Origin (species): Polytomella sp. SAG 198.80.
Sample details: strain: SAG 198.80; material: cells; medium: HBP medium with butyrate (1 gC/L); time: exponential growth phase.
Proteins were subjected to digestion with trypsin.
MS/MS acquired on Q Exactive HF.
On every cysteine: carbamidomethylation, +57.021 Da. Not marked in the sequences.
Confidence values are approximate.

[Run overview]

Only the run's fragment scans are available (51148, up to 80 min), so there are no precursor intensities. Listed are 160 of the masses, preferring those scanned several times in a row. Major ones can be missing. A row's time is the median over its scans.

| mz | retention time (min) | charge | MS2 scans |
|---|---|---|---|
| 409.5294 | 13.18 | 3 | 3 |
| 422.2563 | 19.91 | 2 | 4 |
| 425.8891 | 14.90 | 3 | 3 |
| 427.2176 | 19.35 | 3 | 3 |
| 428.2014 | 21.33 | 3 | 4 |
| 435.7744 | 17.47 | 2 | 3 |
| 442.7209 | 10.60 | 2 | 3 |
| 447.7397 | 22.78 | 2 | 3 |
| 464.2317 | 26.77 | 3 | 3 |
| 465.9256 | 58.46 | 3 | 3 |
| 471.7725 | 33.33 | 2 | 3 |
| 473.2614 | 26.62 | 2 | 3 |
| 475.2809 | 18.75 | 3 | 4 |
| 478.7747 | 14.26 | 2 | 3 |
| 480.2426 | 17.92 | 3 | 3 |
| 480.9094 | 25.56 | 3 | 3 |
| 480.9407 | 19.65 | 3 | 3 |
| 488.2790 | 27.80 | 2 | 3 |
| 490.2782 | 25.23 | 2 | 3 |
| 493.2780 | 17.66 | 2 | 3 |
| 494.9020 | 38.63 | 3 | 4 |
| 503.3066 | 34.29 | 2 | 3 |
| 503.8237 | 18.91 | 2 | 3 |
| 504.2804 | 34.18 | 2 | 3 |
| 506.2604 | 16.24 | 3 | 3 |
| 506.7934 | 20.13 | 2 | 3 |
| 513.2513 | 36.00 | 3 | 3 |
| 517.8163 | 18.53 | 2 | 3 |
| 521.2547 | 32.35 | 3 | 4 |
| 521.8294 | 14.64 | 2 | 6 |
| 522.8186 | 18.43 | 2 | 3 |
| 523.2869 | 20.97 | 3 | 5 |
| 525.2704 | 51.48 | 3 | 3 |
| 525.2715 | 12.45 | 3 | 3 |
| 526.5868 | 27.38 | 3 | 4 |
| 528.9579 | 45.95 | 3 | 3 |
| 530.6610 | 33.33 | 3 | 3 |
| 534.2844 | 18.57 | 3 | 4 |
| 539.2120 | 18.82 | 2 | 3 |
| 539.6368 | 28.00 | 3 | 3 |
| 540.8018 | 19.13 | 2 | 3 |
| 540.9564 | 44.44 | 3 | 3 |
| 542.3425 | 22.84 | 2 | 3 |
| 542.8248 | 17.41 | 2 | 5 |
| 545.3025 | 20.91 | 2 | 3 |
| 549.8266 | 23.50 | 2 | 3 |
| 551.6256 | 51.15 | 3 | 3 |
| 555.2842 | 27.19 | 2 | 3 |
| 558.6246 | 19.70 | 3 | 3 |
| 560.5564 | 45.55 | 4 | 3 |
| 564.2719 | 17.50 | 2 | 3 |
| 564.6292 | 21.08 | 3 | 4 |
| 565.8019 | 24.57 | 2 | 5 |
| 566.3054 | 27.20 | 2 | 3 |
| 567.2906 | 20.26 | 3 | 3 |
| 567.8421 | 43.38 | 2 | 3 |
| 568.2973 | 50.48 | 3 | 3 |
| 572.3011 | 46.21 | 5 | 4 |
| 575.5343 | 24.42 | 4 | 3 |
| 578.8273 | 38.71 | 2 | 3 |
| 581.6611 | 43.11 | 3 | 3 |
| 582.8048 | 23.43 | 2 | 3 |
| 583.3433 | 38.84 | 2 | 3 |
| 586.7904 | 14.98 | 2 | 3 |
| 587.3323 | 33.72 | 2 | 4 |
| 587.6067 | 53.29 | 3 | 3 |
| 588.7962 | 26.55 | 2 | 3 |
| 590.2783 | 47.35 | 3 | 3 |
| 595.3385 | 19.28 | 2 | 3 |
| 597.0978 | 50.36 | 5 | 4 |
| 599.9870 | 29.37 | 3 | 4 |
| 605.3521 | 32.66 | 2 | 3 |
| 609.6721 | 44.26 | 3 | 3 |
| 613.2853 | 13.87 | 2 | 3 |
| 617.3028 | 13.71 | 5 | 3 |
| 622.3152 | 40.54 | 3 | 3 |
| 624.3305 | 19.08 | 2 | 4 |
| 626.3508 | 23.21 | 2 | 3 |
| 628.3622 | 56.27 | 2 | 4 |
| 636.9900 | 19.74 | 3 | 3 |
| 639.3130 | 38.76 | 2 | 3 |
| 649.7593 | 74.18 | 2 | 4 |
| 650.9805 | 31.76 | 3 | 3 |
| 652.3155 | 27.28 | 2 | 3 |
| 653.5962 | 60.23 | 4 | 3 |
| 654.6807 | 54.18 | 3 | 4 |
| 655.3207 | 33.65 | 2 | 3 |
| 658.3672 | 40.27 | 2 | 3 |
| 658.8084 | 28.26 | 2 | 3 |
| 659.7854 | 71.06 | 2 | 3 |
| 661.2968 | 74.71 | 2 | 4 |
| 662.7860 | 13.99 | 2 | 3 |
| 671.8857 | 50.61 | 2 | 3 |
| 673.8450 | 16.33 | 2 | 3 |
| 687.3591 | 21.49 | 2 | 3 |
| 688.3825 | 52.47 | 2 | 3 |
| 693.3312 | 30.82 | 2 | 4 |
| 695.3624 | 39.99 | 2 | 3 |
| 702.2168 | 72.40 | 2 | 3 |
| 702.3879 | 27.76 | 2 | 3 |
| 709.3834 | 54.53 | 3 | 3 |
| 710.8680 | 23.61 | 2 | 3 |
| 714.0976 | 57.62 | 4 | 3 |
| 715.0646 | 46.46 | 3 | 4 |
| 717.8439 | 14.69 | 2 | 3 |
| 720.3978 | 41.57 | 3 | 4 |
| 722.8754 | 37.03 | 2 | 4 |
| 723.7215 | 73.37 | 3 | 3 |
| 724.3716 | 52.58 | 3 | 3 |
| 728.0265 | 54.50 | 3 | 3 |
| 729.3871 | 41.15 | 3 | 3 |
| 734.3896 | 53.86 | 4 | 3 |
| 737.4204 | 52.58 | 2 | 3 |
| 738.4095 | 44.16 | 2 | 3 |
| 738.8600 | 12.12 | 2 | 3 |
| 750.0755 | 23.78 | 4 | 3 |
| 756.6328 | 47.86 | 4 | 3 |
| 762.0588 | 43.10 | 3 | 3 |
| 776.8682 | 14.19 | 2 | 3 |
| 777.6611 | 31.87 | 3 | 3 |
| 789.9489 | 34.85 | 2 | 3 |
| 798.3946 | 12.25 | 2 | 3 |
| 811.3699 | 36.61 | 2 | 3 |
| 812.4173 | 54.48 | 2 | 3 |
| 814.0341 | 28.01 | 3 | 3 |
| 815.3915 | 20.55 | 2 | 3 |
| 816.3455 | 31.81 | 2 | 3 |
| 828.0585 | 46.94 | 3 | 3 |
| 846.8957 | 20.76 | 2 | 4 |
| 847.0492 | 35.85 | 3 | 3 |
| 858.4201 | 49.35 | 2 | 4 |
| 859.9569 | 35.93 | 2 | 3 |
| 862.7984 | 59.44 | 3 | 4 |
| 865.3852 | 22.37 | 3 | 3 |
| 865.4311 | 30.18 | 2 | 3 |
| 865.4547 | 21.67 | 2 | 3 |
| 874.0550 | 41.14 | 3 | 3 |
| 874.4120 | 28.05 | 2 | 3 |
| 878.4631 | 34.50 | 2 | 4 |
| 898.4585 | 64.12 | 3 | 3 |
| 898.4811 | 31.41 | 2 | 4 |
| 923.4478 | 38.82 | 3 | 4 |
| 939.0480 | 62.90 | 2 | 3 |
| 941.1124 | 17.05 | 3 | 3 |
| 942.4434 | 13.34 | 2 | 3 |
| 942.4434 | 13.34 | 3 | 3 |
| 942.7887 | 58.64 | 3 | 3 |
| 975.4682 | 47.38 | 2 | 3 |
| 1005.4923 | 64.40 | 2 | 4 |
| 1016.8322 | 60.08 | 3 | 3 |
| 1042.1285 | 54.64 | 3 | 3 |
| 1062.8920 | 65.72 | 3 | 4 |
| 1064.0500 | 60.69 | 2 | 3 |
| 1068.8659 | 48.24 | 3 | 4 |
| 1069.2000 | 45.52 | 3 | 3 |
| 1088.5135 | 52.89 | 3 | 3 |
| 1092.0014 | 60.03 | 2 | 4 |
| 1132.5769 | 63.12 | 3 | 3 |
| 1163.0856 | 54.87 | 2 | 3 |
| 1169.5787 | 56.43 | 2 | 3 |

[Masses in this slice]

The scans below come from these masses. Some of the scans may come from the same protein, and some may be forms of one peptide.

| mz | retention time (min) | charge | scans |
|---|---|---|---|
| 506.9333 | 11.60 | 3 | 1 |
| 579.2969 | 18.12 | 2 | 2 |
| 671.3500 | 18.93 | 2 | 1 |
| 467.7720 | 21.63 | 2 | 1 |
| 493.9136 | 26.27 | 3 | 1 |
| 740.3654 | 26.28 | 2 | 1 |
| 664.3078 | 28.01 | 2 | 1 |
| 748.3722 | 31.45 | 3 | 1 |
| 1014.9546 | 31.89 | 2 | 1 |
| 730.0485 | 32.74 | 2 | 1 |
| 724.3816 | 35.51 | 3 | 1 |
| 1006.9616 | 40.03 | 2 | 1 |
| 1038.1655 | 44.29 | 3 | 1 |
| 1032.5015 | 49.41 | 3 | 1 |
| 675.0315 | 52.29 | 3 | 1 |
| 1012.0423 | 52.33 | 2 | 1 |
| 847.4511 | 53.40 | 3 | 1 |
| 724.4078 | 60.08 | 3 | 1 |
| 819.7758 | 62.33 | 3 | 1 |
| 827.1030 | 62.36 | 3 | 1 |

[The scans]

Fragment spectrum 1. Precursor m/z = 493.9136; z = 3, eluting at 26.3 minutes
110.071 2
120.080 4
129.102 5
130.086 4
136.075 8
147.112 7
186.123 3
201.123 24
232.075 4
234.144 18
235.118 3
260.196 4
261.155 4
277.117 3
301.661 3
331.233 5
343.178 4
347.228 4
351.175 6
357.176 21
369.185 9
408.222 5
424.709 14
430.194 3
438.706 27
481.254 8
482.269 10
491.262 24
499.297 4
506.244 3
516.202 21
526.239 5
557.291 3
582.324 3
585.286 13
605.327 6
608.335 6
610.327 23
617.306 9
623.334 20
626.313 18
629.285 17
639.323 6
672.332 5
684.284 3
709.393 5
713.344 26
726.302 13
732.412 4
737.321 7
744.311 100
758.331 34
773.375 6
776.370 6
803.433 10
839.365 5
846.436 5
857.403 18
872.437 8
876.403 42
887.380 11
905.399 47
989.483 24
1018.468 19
Putative IDs:
1. DIERDDIEFISK, probability 0.99
Protein: T-complex protein 1 subunit delta (PPAR00522_LOCUS16894, A0A7S0VJK2, Polytomella parva)
Marked peaks: 744.311 = b6 | 201.123 = a2 | 516.202 = internal-ERDD | 623.334 = y5 | 857.403 = b7 | 234.144 = y2 | 626.313 = y10^2 | 629.285 = b5 | 726.302 = b6-H2O | 617.306 = y10-H2O^2 | 147.112 = y1 | 605.327 = y5-H2O | 129.102 = y1-H2O | 120.080 = imm(F) | 130.086 = y1-NH3 | 347.228 = y3
Further peaks fit a co-eluting peptide: RPDIQYTISFGGK (3+), giving 261.155 = y3 | 369.185 = b3 | 408.222 = y4 | 482.269 = b4 | 608.335 = y6 | 610.327 = b5

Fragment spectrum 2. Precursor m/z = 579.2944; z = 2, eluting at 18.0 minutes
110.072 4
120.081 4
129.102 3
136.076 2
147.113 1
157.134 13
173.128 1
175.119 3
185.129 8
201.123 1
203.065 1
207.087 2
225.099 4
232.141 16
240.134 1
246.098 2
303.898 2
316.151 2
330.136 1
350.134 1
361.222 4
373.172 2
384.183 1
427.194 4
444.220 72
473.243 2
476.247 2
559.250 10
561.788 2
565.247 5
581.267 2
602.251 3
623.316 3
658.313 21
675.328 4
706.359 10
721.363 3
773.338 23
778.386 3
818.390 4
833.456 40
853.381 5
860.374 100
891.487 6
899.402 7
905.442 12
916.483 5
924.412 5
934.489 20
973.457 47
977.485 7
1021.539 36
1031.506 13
Putative IDs:
1. AIISDVDPDGR, probability 0.99
Protein: EF-hand domain-containing protein (PPAR00522_LOCUS8307, A0A7S0YEH7, Polytomella parva)
Marked peaks: 860.374 = y8 | 444.220 = y4 | 973.457 = y9 | 773.338 = y7 | 658.313 = y6 | 232.141 = y2 | 157.134 = a2 | 559.250 = y5 | 185.129 = b2 | 427.194 = y4-NH3 | 175.119 = y1 | 316.151 = internal-ISD | 173.128 = internal-IS-CO | 203.065 = internal-SD | 201.123 = internal-IS

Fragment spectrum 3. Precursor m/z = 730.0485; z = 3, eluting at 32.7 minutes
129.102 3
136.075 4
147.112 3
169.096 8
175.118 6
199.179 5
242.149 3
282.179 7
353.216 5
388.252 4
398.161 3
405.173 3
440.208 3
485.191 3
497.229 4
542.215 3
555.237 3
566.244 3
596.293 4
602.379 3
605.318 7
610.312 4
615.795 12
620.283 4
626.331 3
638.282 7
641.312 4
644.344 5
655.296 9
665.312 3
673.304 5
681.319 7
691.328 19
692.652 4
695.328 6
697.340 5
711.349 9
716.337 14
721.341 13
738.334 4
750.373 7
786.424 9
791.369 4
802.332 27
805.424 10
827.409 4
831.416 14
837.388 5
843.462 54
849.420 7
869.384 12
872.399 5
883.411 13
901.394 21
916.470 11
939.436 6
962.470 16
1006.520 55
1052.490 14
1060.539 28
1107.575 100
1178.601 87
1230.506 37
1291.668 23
Putative IDs: unidentified

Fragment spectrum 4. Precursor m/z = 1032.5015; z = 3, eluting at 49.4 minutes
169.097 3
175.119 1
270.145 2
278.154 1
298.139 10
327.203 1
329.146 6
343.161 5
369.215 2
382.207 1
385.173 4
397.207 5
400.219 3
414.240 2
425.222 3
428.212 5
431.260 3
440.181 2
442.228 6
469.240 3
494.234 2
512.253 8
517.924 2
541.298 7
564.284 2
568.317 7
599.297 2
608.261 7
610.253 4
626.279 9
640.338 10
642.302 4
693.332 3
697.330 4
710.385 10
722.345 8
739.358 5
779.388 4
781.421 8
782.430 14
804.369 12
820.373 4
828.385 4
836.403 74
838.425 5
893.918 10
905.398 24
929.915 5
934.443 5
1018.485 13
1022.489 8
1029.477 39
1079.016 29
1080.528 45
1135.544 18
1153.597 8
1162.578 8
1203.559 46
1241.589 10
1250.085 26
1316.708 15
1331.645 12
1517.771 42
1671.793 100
Putative IDs:
1. LSPAEVNDLVAEADPENKGQITYESFMK, probability 0.99
Protein: EF-hand domain-containing protein (PPAR00522_LOCUS8307, A0A7S0YEH7, Polytomella parva)
Marked peaks: 1671.793 = y14 | 836.403 = y14^2 | 1203.559 = y10 | 1029.477 = y18^2 | 1079.016 = y19^2 | 1250.085 = y22^2 | 905.398 = y7 | 1135.544 = y20^2 | 1018.485 = y8 | 1331.645 = y11 | 804.369 = y6 | 893.918 = y15^2 | 1241.589 = y22-NH3^2 | 298.139 = internal-PAE | 626.279 = internal-PAEVND | 512.253 = y4 | 329.146 = internal-VND | 442.228 = internal-VNDL | 397.207 = internal-PAEV | 343.161 = internal-EVN | 385.173 = internal-SPAE | 469.240 = internal-PENK | 425.222 = y3 | 169.097 = internal-PA | 400.219 = internal-GQIT | 369.215 = b4 | 494.234 = y4-H2O | 278.154 = y2

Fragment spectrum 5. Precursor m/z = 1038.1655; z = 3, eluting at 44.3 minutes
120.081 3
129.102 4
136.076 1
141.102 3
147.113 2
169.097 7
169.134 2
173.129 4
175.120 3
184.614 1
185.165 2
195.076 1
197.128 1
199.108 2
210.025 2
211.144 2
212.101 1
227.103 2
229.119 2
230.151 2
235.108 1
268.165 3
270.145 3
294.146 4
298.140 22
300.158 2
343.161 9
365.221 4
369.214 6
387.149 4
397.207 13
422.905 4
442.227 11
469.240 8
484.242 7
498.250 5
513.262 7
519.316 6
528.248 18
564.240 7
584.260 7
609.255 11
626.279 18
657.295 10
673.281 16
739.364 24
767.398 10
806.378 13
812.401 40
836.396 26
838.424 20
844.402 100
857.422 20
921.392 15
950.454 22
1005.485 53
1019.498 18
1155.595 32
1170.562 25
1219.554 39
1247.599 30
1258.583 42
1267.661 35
Putative IDs:
1. LSPAEVN(+0.98)DLVAEADPENKGQITYESFM(+15.99)K, probability 0.55
2. LSPAEVNDLVAEADPENKGQITYESFM(+15.99)K selected as M+1, probability 0.35
The extra dalton could be deamidation or an isotope peak.
Protein: EF-hand domain-containing protein (PPAR00522_LOCUS8307, A0A7S0YEH7, Polytomella parva)
Marked peaks, taking the likeliest candidate: 844.402 = y14^2 | 1258.583 = y22^2 | 812.401 = y14-CH4SO^2 | 1219.554 = y10 | 298.140 = internal-PAE | 528.248 = y4 | 921.392 = y7 | 397.207 = internal-PAEV | 657.295 = y5 | 469.240 = internal-PENK | 369.214 = b4 | 498.250 = b5 | 294.146 = y2 | 173.129 = a2 | 129.102 = y1-H2O | 387.149 = internal-AEAD | 120.081 = imm(F) | 147.113 = y1 | 230.151 = y2-CH4SO | 136.076 = imm(Y)

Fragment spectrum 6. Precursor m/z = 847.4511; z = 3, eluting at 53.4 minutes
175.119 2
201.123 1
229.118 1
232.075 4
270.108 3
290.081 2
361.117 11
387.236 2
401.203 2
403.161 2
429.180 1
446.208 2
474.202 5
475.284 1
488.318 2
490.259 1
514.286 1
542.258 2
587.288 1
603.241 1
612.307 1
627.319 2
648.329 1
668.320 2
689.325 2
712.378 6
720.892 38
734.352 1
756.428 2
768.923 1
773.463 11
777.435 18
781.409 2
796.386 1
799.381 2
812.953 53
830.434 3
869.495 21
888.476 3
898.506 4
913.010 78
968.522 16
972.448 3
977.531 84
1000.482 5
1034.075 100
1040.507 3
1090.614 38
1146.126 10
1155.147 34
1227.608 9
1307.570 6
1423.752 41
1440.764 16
Putative IDs:
1. ACEILESIAIPVNLEDRESLLR, probability 0.99
Protein: T-complex protein 1 subunit delta (PPAR00522_LOCUS16894, A0A7S0VJK2, Polytomella parva)
Marked peaks: 1034.075 = y18^2 | 977.531 = y17^2 | 913.010 = y16^2 | 812.953 = y14^2 | 1423.752 = y12-NH3 | 720.892 = y12^2 | 1090.614 = y19^2 | 1155.147 = y20^2 | 869.495 = y15^2 | 777.435 = y13^2 | 968.522 = y17-H2O^2 | 773.463 = y6 | 361.117 = b3 | 1146.126 = y20-H2O^2 | 712.378 = y12-NH3^2 | 474.202 = b4 | 232.075 = b2 | 403.161 = internal-CEI | 668.320 = internal-PVNLED | 387.236 = y6^2 | 401.203 = internal-ESIA | 175.119 = y1 | 488.318 = y4 | 756.428 = y6-NH3 | 290.081 = internal-CE | 446.208 = a4 | 768.923 = y13-NH3^2 | 587.288 = b5 | 201.123 = internal-SI

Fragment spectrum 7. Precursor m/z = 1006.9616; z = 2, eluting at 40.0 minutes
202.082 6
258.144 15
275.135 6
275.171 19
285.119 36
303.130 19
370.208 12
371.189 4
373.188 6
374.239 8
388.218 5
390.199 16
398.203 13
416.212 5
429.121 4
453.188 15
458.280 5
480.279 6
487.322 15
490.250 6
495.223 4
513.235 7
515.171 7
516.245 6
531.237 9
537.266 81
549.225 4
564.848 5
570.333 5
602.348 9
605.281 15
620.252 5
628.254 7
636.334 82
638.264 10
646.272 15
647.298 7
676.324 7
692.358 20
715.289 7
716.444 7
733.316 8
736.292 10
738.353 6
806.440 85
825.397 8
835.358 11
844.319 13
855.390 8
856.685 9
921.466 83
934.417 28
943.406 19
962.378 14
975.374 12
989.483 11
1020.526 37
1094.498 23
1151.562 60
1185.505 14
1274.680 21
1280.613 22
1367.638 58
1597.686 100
Putative IDs:
1. SGGTIDDSEMVDGIVFDQK, probability 0.99
Protein: T-complex protein 1 subunit delta (PPAR00522_LOCUS16894, A0A7S0VJK2, Polytomella parva)
Marked peaks: 1597.686 = y14 | 806.440 = y7 | 921.466 = y8 | 636.334 = y5 | 537.266 = y4 | 1151.562 = y10 | 1367.638 = y12 | 1020.526 = y9 | 285.119 = b4-H2O | 1280.613 = y11 | 303.130 = b4 | 275.171 = y2 | 390.199 = y3 | 646.272 = b7 | 258.144 = y2-NH3 | 844.319 = b9-H2O | 398.203 = b5-H2O | 975.374 = b10-H2O | 531.237 = b6 | 733.316 = y13-NH3^2 | 715.289 = b8-H2O | 628.254 = b7-H2O | 513.235 = b6-H2O | 275.135 = a4 | 202.082 = b3 | 416.212 = b5 | 388.218 = a5

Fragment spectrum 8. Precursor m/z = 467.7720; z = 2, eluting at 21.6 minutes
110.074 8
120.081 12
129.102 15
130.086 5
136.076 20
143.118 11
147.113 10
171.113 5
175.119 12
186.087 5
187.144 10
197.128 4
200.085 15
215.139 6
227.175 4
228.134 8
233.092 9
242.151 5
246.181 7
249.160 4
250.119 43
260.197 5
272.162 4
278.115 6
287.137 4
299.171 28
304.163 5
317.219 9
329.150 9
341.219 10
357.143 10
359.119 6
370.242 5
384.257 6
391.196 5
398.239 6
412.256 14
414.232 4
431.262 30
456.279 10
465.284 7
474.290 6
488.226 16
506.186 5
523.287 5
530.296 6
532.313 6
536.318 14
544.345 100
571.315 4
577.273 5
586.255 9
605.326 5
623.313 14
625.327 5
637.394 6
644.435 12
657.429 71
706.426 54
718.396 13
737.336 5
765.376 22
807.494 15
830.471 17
Putative IDs:
1. NYILNAVK, probability 0.99
Protein: T-complex protein 1 subunit delta (PPAR00522_LOCUS16894, A0A7S0VJK2, Polytomella parva)
Marked peaks: 544.345 = y5 | 657.429 = y6 | 250.119 = a2 | 431.262 = y4 | 299.171 = internal-LNA | 136.076 = imm(Y) | 129.102 = y1-H2O | 412.256 = internal-ILNA | 147.113 = y1 | 341.219 = internal-ILN | 317.219 = y3 | 246.181 = y2 | 278.115 = b2 | 398.239 = internal-LNAV | 130.086 = y1-NH3 | 391.196 = b3 | 414.232 = y4-NH3

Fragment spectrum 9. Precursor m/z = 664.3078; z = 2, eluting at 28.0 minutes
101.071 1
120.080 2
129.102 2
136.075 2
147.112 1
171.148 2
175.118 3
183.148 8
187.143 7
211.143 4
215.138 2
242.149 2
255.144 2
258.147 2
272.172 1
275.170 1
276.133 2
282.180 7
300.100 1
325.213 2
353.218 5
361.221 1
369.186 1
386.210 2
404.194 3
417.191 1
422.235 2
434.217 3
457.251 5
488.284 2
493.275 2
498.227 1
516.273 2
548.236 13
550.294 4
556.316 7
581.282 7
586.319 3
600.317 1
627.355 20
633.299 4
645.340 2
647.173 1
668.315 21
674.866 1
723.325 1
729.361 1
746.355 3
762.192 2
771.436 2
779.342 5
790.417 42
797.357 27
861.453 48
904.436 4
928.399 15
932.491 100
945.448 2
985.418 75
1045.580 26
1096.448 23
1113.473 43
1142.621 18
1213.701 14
Putative IDs:
1. TLQGMESFCVR, probability 0.99
Protein: T-complex protein 1 subunit delta (PPAR00522_LOCUS16894, A0A7S0VJK2, Polytomella parva)
Marked peaks: 985.418 = y8 | 1113.473 = y9 | 797.357 = y6 | 1096.448 = y9-NH3 | 668.315 = y5 | 928.399 = y7 | 548.236 = y9-H2O^2 | 187.143 = a2 | 581.282 = y4 | 779.342 = y6-H2O | 175.118 = y1 | 434.217 = y3 | 215.138 = b2 | 120.080 = imm(F) | 417.191 = y3-NH3 | 101.071 = imm(Q)
Further peaks fit a co-eluting peptide: LAPIAAYAVANPR (2+), giving 272.172 = y2 | 282.180 = b3 | 386.210 = y3 | 457.251 = y4 | 556.316 = y5 | 627.355 = y6 | 771.436 = b8 | 790.417 = y7 | 861.453 = y8 | 932.491 = y9 | 1045.580 = y10 | 1142.621 = y11

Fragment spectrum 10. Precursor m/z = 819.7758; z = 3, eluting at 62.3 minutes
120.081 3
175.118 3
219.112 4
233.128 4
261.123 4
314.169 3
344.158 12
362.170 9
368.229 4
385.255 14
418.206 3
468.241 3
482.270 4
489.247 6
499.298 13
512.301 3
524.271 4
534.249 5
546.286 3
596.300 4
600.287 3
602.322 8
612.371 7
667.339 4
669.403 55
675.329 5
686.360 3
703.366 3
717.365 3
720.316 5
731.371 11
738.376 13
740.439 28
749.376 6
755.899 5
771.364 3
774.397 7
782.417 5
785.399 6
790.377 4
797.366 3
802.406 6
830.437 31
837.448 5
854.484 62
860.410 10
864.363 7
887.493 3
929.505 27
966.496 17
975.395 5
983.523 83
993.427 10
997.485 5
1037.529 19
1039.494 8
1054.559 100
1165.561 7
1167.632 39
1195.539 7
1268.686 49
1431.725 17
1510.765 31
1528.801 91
Putative IDs:
1. AFAQALEVVPYTLAENAGLNPIR, probability 0.99
Protein: T-complex protein 1 subunit delta (PPAR00522_LOCUS16894, A0A7S0VJK2, Polytomella parva)
Marked peaks: 1054.559 = y10 | 1528.801 = y14 | 983.523 = y9 | 854.484 = y8 | 669.403 = y6 | 1268.686 = y12 | 1167.632 = y11 | 830.437 = b8 | 740.439 = y7 | 929.505 = b9 | 1037.529 = y10-NH3 | 966.496 = y9-NH3 | 385.255 = y3 | 499.298 = y4 | 344.158 = internal-PYT-H2O | 731.371 = b7 | 362.170 = internal-PYT | 602.322 = b6 | 489.247 = b5 | 675.329 = internal-PYTLAE | 755.899 = y14-H2O^2 | 837.448 = y8-NH3 | 368.229 = y3-NH3 | 219.112 = b2 | 261.123 = internal-PY | 482.270 = y4-NH3 | 233.128 = internal-PY-CO | 175.118 = y1 | 418.206 = b4 | 546.286 = internal-PYTLA | 314.169 = internal-ALE | 120.081 = imm(F)

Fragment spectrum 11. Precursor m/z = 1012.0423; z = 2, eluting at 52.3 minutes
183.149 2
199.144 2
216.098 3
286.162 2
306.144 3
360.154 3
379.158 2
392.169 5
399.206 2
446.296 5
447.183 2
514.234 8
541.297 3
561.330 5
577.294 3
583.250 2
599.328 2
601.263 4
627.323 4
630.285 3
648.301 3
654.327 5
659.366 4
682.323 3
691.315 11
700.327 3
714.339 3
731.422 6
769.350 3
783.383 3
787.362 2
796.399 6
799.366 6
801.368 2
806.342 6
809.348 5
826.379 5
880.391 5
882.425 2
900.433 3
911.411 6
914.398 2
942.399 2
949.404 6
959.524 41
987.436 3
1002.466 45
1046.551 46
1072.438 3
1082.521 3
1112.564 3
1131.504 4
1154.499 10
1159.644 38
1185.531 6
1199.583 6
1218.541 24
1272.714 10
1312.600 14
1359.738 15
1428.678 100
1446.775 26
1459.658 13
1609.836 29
Putative IDs:
1. VVSQYSSLLSPMAVDSVLK, probability 0.99
Protein: T-complex protein 1 subunit delta (PPAR00522_LOCUS16894, A0A7S0VJK2, Polytomella parva)
Marked peaks: 1046.551 = y10 | 959.524 = y9 | 1159.644 = y11 | 1609.836 = y15 | 1446.775 = y14 | 1359.738 = y13 | 1272.714 = y12 | 514.234 = internal-PMAVD | 731.422 = y7 | 561.330 = y5 | 446.296 = y4 | 601.263 = internal-PMAVDS | 577.294 = b5 | 379.158 = internal-SQY | 399.206 = internal-PMAV | 199.144 = b2

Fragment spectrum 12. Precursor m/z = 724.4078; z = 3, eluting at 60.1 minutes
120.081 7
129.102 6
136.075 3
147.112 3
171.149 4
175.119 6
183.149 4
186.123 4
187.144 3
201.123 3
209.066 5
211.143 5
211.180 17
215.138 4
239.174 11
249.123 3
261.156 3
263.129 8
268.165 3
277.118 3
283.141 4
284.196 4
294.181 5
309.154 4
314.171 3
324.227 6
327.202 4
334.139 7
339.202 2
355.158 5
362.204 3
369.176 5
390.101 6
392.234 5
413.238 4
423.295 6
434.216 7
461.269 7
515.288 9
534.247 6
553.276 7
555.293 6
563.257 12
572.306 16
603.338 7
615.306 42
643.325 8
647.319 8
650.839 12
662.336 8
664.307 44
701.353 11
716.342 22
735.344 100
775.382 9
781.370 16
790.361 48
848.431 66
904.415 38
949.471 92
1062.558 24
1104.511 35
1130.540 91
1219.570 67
Putative IDs:
1. VVQPLLVTTSALTLATECVR, probability 0.90
Protein: T-complex protein 1 subunit delta (PPAR00522_LOCUS16894, A0A7S0VJK2, Polytomella parva)
Marked peaks: 735.344 = y6 | 949.471 = y8 | 848.431 = y7 | 664.307 = y5 | 1062.558 = y9 | 563.257 = y4 | 434.216 = y3 | 175.119 = y1 | 423.295 = internal-PLLV | 324.227 = internal-PLL | 327.202 = b3 | 171.149 = a2 | 339.202 = internal-QPL

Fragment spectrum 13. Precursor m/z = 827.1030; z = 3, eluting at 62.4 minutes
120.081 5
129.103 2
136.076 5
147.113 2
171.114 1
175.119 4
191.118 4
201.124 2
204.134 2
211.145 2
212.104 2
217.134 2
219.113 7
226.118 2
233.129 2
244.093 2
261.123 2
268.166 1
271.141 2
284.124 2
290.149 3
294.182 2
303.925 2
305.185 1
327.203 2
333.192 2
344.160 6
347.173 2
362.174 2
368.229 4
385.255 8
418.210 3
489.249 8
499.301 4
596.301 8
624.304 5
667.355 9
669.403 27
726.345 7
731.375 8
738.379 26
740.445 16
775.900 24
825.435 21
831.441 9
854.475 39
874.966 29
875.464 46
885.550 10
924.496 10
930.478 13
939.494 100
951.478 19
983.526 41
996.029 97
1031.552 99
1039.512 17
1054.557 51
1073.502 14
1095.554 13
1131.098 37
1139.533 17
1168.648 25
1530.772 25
Putative IDs: no reliable match

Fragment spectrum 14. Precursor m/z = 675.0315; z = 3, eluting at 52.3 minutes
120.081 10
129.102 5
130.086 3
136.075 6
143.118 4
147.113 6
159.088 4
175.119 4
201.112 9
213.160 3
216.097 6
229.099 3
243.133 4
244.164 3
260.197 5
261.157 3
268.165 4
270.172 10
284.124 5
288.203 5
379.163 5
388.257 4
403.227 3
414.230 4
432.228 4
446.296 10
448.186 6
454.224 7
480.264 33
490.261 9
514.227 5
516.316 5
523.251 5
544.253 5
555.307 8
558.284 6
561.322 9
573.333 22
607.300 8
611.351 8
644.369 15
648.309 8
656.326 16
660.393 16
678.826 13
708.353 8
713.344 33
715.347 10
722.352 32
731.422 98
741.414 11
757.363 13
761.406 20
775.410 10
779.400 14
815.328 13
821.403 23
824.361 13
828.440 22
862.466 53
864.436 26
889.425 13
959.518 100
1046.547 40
The same neutral mass as scan 11, at another charge and at about the same time. The peaks in common include that scan's y4, y5, y7, y9 and y10.
Putative IDs:
1. VVSQYSSLLSPMAVDSVLK, probability 0.99
Protein: T-complex protein 1 subunit delta (PPAR00522_LOCUS16894, A0A7S0VJK2, Polytomella parva)
Marked peaks: 959.518 = y9 | 731.422 = y7 | 862.466 = y8 | 1046.547 = y10 | 480.264 = y9^2 | 864.436 = b8 | 660.393 = y6 | 446.296 = y4 | 561.322 = y5 | 147.113 = y1 | 136.075 = imm(Y) | 216.097 = internal-SQ | 514.227 = internal-PMAVD | 260.197 = y2 | 379.163 = internal-SQY | 129.102 = y1-H2O | 414.230 = b4 | 268.165 = b3-H2O | 130.086 = y1-NH3 | 229.099 = internal-PM | 213.160 = internal-VL

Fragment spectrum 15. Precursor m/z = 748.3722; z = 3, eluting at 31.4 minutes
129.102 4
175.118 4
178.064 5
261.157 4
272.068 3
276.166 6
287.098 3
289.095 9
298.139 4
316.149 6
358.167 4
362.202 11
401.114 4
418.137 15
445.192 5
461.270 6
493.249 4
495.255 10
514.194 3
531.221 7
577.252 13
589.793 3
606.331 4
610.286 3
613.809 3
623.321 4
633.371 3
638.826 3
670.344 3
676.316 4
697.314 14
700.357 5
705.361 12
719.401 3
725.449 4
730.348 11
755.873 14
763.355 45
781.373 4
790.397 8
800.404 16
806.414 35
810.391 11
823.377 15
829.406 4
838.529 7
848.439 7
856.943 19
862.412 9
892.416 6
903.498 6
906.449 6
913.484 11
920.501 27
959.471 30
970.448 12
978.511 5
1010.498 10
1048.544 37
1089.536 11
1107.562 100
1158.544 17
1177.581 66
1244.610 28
Putative IDs:
1. CQELLAQGVHPTVISDSFNK, probability 0.99
Protein: T-complex protein 1 subunit delta (PPAR00522_LOCUS16894, A0A7S0VJK2, Polytomella parva)
Marked peaks: 1107.562 = y10 | 1244.610 = y11 | 856.943 = y16^2 | 800.404 = y15^2 | 418.137 = b3 | 755.873 = y14-H2O^2 | 697.314 = y6 | 913.484 = y17^2 | 1089.536 = y10-H2O | 810.391 = y7 | 495.255 = y4 | 1010.498 = y9 | 289.095 = b2 | 531.221 = b4 | 848.439 = y16-NH3^2 | 316.149 = internal-ISD | 261.157 = y2 | 129.102 = y1-H2O | 401.114 = b3-NH3 | 298.139 = internal-ISD-H2O | 610.286 = y5 | 272.068 = b2-NH3 | 514.194 = b4-NH3 | 613.809 = y11-H2O^2

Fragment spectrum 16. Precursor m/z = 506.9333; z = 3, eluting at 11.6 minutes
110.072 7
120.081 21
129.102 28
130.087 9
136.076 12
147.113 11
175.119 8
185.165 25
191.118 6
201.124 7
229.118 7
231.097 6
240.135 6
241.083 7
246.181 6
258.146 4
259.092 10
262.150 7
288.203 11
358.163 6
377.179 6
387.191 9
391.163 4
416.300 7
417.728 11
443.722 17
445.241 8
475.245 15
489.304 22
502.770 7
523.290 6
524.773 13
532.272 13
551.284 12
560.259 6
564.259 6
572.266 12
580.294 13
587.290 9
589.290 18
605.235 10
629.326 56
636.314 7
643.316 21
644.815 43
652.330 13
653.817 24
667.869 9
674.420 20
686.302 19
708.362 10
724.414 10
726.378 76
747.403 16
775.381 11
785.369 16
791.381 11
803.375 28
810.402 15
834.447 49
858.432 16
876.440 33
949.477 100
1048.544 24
Putative IDs:
1. IVEEVDCGKGSVVK, probability 0.99
Protein: T-complex protein 1 subunit delta (PPAR00522_LOCUS16894, A0A7S0VJK2, Polytomella parva)
Marked peaks: 949.477 = y9 | 834.447 = y8 | 644.815 = y12-H2O^2 | 129.102 = y1-H2O | 185.165 = a2 | 1048.544 = y10 | 653.817 = y12^2 | 489.304 = y5 | 674.420 = y7 | 589.290 = y11^2 | 475.245 = y9^2 | 580.294 = y11-H2O^2 | 524.773 = y10^2 | 147.113 = y1 | 417.728 = y8^2 | 130.087 = y1-NH3 | 246.181 = y2 | 358.163 = internal-VEE

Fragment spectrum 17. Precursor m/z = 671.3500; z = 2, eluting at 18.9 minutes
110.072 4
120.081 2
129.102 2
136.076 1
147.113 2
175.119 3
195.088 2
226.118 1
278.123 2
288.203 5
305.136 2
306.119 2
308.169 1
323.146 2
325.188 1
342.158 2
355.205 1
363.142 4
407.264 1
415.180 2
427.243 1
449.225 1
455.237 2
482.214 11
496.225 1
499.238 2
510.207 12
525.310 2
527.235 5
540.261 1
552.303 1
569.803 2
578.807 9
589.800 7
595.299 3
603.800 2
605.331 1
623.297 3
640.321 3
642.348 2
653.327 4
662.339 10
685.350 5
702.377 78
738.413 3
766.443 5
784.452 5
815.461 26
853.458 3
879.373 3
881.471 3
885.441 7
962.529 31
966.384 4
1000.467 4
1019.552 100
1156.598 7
Putative IDs:
1. QGHGFIPTSELR, probability 0.99
Protein: EF-hand domain-containing protein (PPAR00522_LOCUS8307, A0A7S0YEH7, Polytomella parva)
Marked peaks: 1019.552 = y9 | 702.377 = y6 | 962.529 = y8 | 815.461 = y7 | 510.207 = b5-NH3 | 662.339 = prec-H2O^2 | 578.807 = y10^2 | 685.350 = y6-NH3 | 288.203 = y2 | 527.235 = b5 | 363.142 = b4-NH3 | 110.072 = imm(H) | 640.321 = b6 | 623.297 = b6-NH3 | 175.119 = y1 | 306.119 = b3-NH3 | 342.158 = internal-HGF | 323.146 = b3 | 499.238 = a5 | 455.237 = internal-HGFI | 195.088 = internal-GH | 305.136 = b3-H2O | 569.803 = y10-H2O^2 | 415.180 = internal-PTSE | 120.081 = imm(F)

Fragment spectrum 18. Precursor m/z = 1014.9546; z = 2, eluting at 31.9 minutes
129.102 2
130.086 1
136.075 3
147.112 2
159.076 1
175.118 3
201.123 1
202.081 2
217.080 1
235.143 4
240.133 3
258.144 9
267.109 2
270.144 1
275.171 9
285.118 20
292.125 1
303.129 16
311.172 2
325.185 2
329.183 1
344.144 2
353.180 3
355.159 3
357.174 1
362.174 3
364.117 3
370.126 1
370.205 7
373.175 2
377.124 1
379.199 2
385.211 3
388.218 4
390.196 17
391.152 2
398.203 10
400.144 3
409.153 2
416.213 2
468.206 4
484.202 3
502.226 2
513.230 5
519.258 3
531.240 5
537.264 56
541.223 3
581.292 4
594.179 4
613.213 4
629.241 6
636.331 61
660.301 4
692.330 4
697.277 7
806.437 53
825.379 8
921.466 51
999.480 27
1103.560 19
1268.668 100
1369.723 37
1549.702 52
Against scan 7, this peptide measures about 15.99 Da heavier. The peaks in common include that scan's b5, b6, y2, y3, y4, y5, y7 and y8.
Putative IDs:
1. SGGTIDDSEM(+15.99)VDGIVFDQK, probability 0.99
Protein: T-complex protein 1 subunit delta (PPAR00522_LOCUS16894, A0A7S0VJK2, Polytomella parva)
Marked peaks: 636.331 = y5 | 537.264 = y4 | 806.437 = y7 | 1549.702 = y14-CH4SO | 921.466 = y8 | 285.118 = b4-H2O | 390.196 = y3 | 303.129 = b4 | 398.203 = b5-H2O | 275.171 = y2 | 258.144 = y2-NH3 | 531.240 = b6 | 513.230 = b6-H2O | 388.218 = a5 | 692.330 = y12^2 | 519.258 = y4-H2O | 364.117 = internal-SEM(+15.99) | 344.144 = internal-IDD | 416.213 = b5 | 147.112 = y1 | 202.081 = b3 | 129.102 = y1-H2O | 217.080 = internal-SE | 159.076 = internal-GT | 329.183 = internal-GGTI | 130.086 = y1-NH3

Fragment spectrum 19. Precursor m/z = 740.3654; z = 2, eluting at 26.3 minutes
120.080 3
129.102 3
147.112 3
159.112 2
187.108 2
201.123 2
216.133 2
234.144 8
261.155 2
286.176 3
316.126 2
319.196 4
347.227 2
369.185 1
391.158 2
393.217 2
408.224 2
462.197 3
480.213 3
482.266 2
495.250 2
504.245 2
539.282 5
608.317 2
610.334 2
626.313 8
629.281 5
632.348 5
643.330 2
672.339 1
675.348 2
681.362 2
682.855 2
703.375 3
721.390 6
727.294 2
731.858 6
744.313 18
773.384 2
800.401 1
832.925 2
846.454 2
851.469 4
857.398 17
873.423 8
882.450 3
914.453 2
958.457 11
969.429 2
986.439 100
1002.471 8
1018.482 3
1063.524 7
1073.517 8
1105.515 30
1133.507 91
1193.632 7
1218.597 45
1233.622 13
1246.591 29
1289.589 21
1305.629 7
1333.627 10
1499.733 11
Same neutral mass as scan 1, in a different charge state and at about the same time. The peaks in common include scan 1's b5, b6, b7, y1, y2, y3 and y10^2.
Putative IDs:
1. DIERDDIEFISK, probability 0.99
Protein: T-complex protein 1 subunit delta (PPAR00522_LOCUS16894, A0A7S0VJK2, Polytomella parva)
Marked peaks: 986.439 = b8 | 1133.507 = b9 | 1218.597 = a10 | 1105.515 = a9 | 1246.591 = b10 | 744.313 = b6 | 857.398 = b7 | 1333.627 = b11 | 626.313 = y10^2 | 234.144 = y2 | 1305.629 = a11 | 731.858 = prec-NH3^2 | 629.281 = b5 | 129.102 = y1-H2O | 120.080 = imm(F) | 147.112 = y1 | 682.855 = y11^2 | 347.227 = y3 | 201.123 = a2 | 216.133 = y2-H2O

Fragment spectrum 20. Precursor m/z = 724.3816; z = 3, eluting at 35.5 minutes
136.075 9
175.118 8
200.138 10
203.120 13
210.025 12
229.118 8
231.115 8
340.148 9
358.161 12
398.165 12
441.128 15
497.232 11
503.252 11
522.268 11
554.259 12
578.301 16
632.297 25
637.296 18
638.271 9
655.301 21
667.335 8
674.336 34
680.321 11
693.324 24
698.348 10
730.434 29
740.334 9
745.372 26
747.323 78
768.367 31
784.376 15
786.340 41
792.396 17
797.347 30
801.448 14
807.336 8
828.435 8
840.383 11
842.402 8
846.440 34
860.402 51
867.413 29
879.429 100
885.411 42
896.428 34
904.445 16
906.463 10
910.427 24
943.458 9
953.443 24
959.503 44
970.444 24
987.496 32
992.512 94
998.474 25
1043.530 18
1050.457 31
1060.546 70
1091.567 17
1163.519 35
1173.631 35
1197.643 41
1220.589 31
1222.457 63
Putative IDs:
1. MVASPDGQVIITNDGATILQK, probability 0.90
Protein: T-complex protein 1 subunit delta (PPAR00522_LOCUS16894, A0A7S0VJK2, Polytomella parva)
Marked peaks: 1060.546 = y10 | 959.503 = y9 | 885.411 = b9 | 786.340 = b8 | 1173.631 = y11 | 730.434 = y7 | 998.474 = b10 | 1043.530 = y10-NH3 | 203.120 = a2 | 497.232 = internal-PDGQV | 522.268 = y10-NH3^2 | 828.435 = y8-NH3 | 231.115 = b2

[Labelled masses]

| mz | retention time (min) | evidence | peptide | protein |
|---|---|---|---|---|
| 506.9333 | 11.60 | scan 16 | IVEEVDCGKGSVVK | T-complex protein 1 subunit delta (A0A7S0VJK2) |
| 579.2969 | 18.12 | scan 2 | AIISDVDPDGR | EF-hand domain-containing protein (A0A7S0YEH7) |
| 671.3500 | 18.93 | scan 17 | QGHGFIPTSELR | EF-hand domain-containing protein (A0A7S0YEH7) |
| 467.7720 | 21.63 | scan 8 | NYILNAVK | T-complex protein 1 subunit delta (A0A7S0VJK2) |
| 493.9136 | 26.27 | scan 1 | DIERDDIEFISK | T-complex protein 1 subunit delta (A0A7S0VJK2) |
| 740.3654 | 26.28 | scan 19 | DIERDDIEFISK | T-complex protein 1 subunit delta (A0A7S0VJK2) |
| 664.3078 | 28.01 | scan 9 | TLQGMESFCVR | T-complex protein 1 subunit delta (A0A7S0VJK2) |
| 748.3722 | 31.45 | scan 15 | CQELLAQGVHPTVISDSFNK | T-complex protein 1 subunit delta (A0A7S0VJK2) |
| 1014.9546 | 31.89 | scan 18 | SGGTIDDSEM(+15.99)VDGIVFDQK | T-complex protein 1 subunit delta (A0A7S0VJK2) |
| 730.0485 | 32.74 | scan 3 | no label | - |
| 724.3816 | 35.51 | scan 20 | MVASPDGQVIITNDGATILQK | T-complex protein 1 subunit delta (A0A7S0VJK2) |
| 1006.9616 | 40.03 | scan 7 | SGGTIDDSEMVDGIVFDQK | T-complex protein 1 subunit delta (A0A7S0VJK2) |
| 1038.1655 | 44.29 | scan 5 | LSPAEVN(+0.98)DLVAEADPENKGQITYESFM(+15.99)K (uncertain) | EF-hand domain-containing protein (A0A7S0YEH7) |
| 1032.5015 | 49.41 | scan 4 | LSPAEVNDLVAEADPENKGQITYESFMK | EF-hand domain-containing protein (A0A7S0YEH7) |
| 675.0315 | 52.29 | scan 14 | VVSQYSSLLSPMAVDSVLK | T-complex protein 1 subunit delta (A0A7S0VJK2) |
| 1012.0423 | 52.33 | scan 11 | VVSQYSSLLSPMAVDSVLK | T-complex protein 1 subunit delta (A0A7S0VJK2) |
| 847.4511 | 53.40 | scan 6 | ACEILESIAIPVNLEDRESLLR | T-complex protein 1 subunit delta (A0A7S0VJK2) |
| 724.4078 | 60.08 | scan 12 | VVQPLLVTTSALTLATECVR | T-complex protein 1 subunit delta (A0A7S0VJK2) |
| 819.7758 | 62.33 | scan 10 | AFAQALEVVPYTLAENAGLNPIR | T-complex protein 1 subunit delta (A0A7S0VJK2) |
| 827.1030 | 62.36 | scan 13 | no label | - |

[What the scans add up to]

- Scans 1, 6, 7, 8, 9, 10, 11, 12, 14, 15, 16, 18, 19 and 20: 11 peptides of T-complex protein 1 subunit delta (PPAR00522_LOCUS16894, A0A7S0VJK2, Polytomella parva). These scans cover residues 47-67, 107-126, 131-152, 162-180, 201-219, 270-277, 316-327, 350-363, 430-463 and 496-515 of its 527 residues.
- Scans 2, 4, 5 and 17: 3 peptides of EF-hand domain-containing protein (PPAR00522_LOCUS8307, A0A7S0YEH7, Polytomella parva). These scans cover residues 46-56, 91-102 and 112-139 of its 144 residues.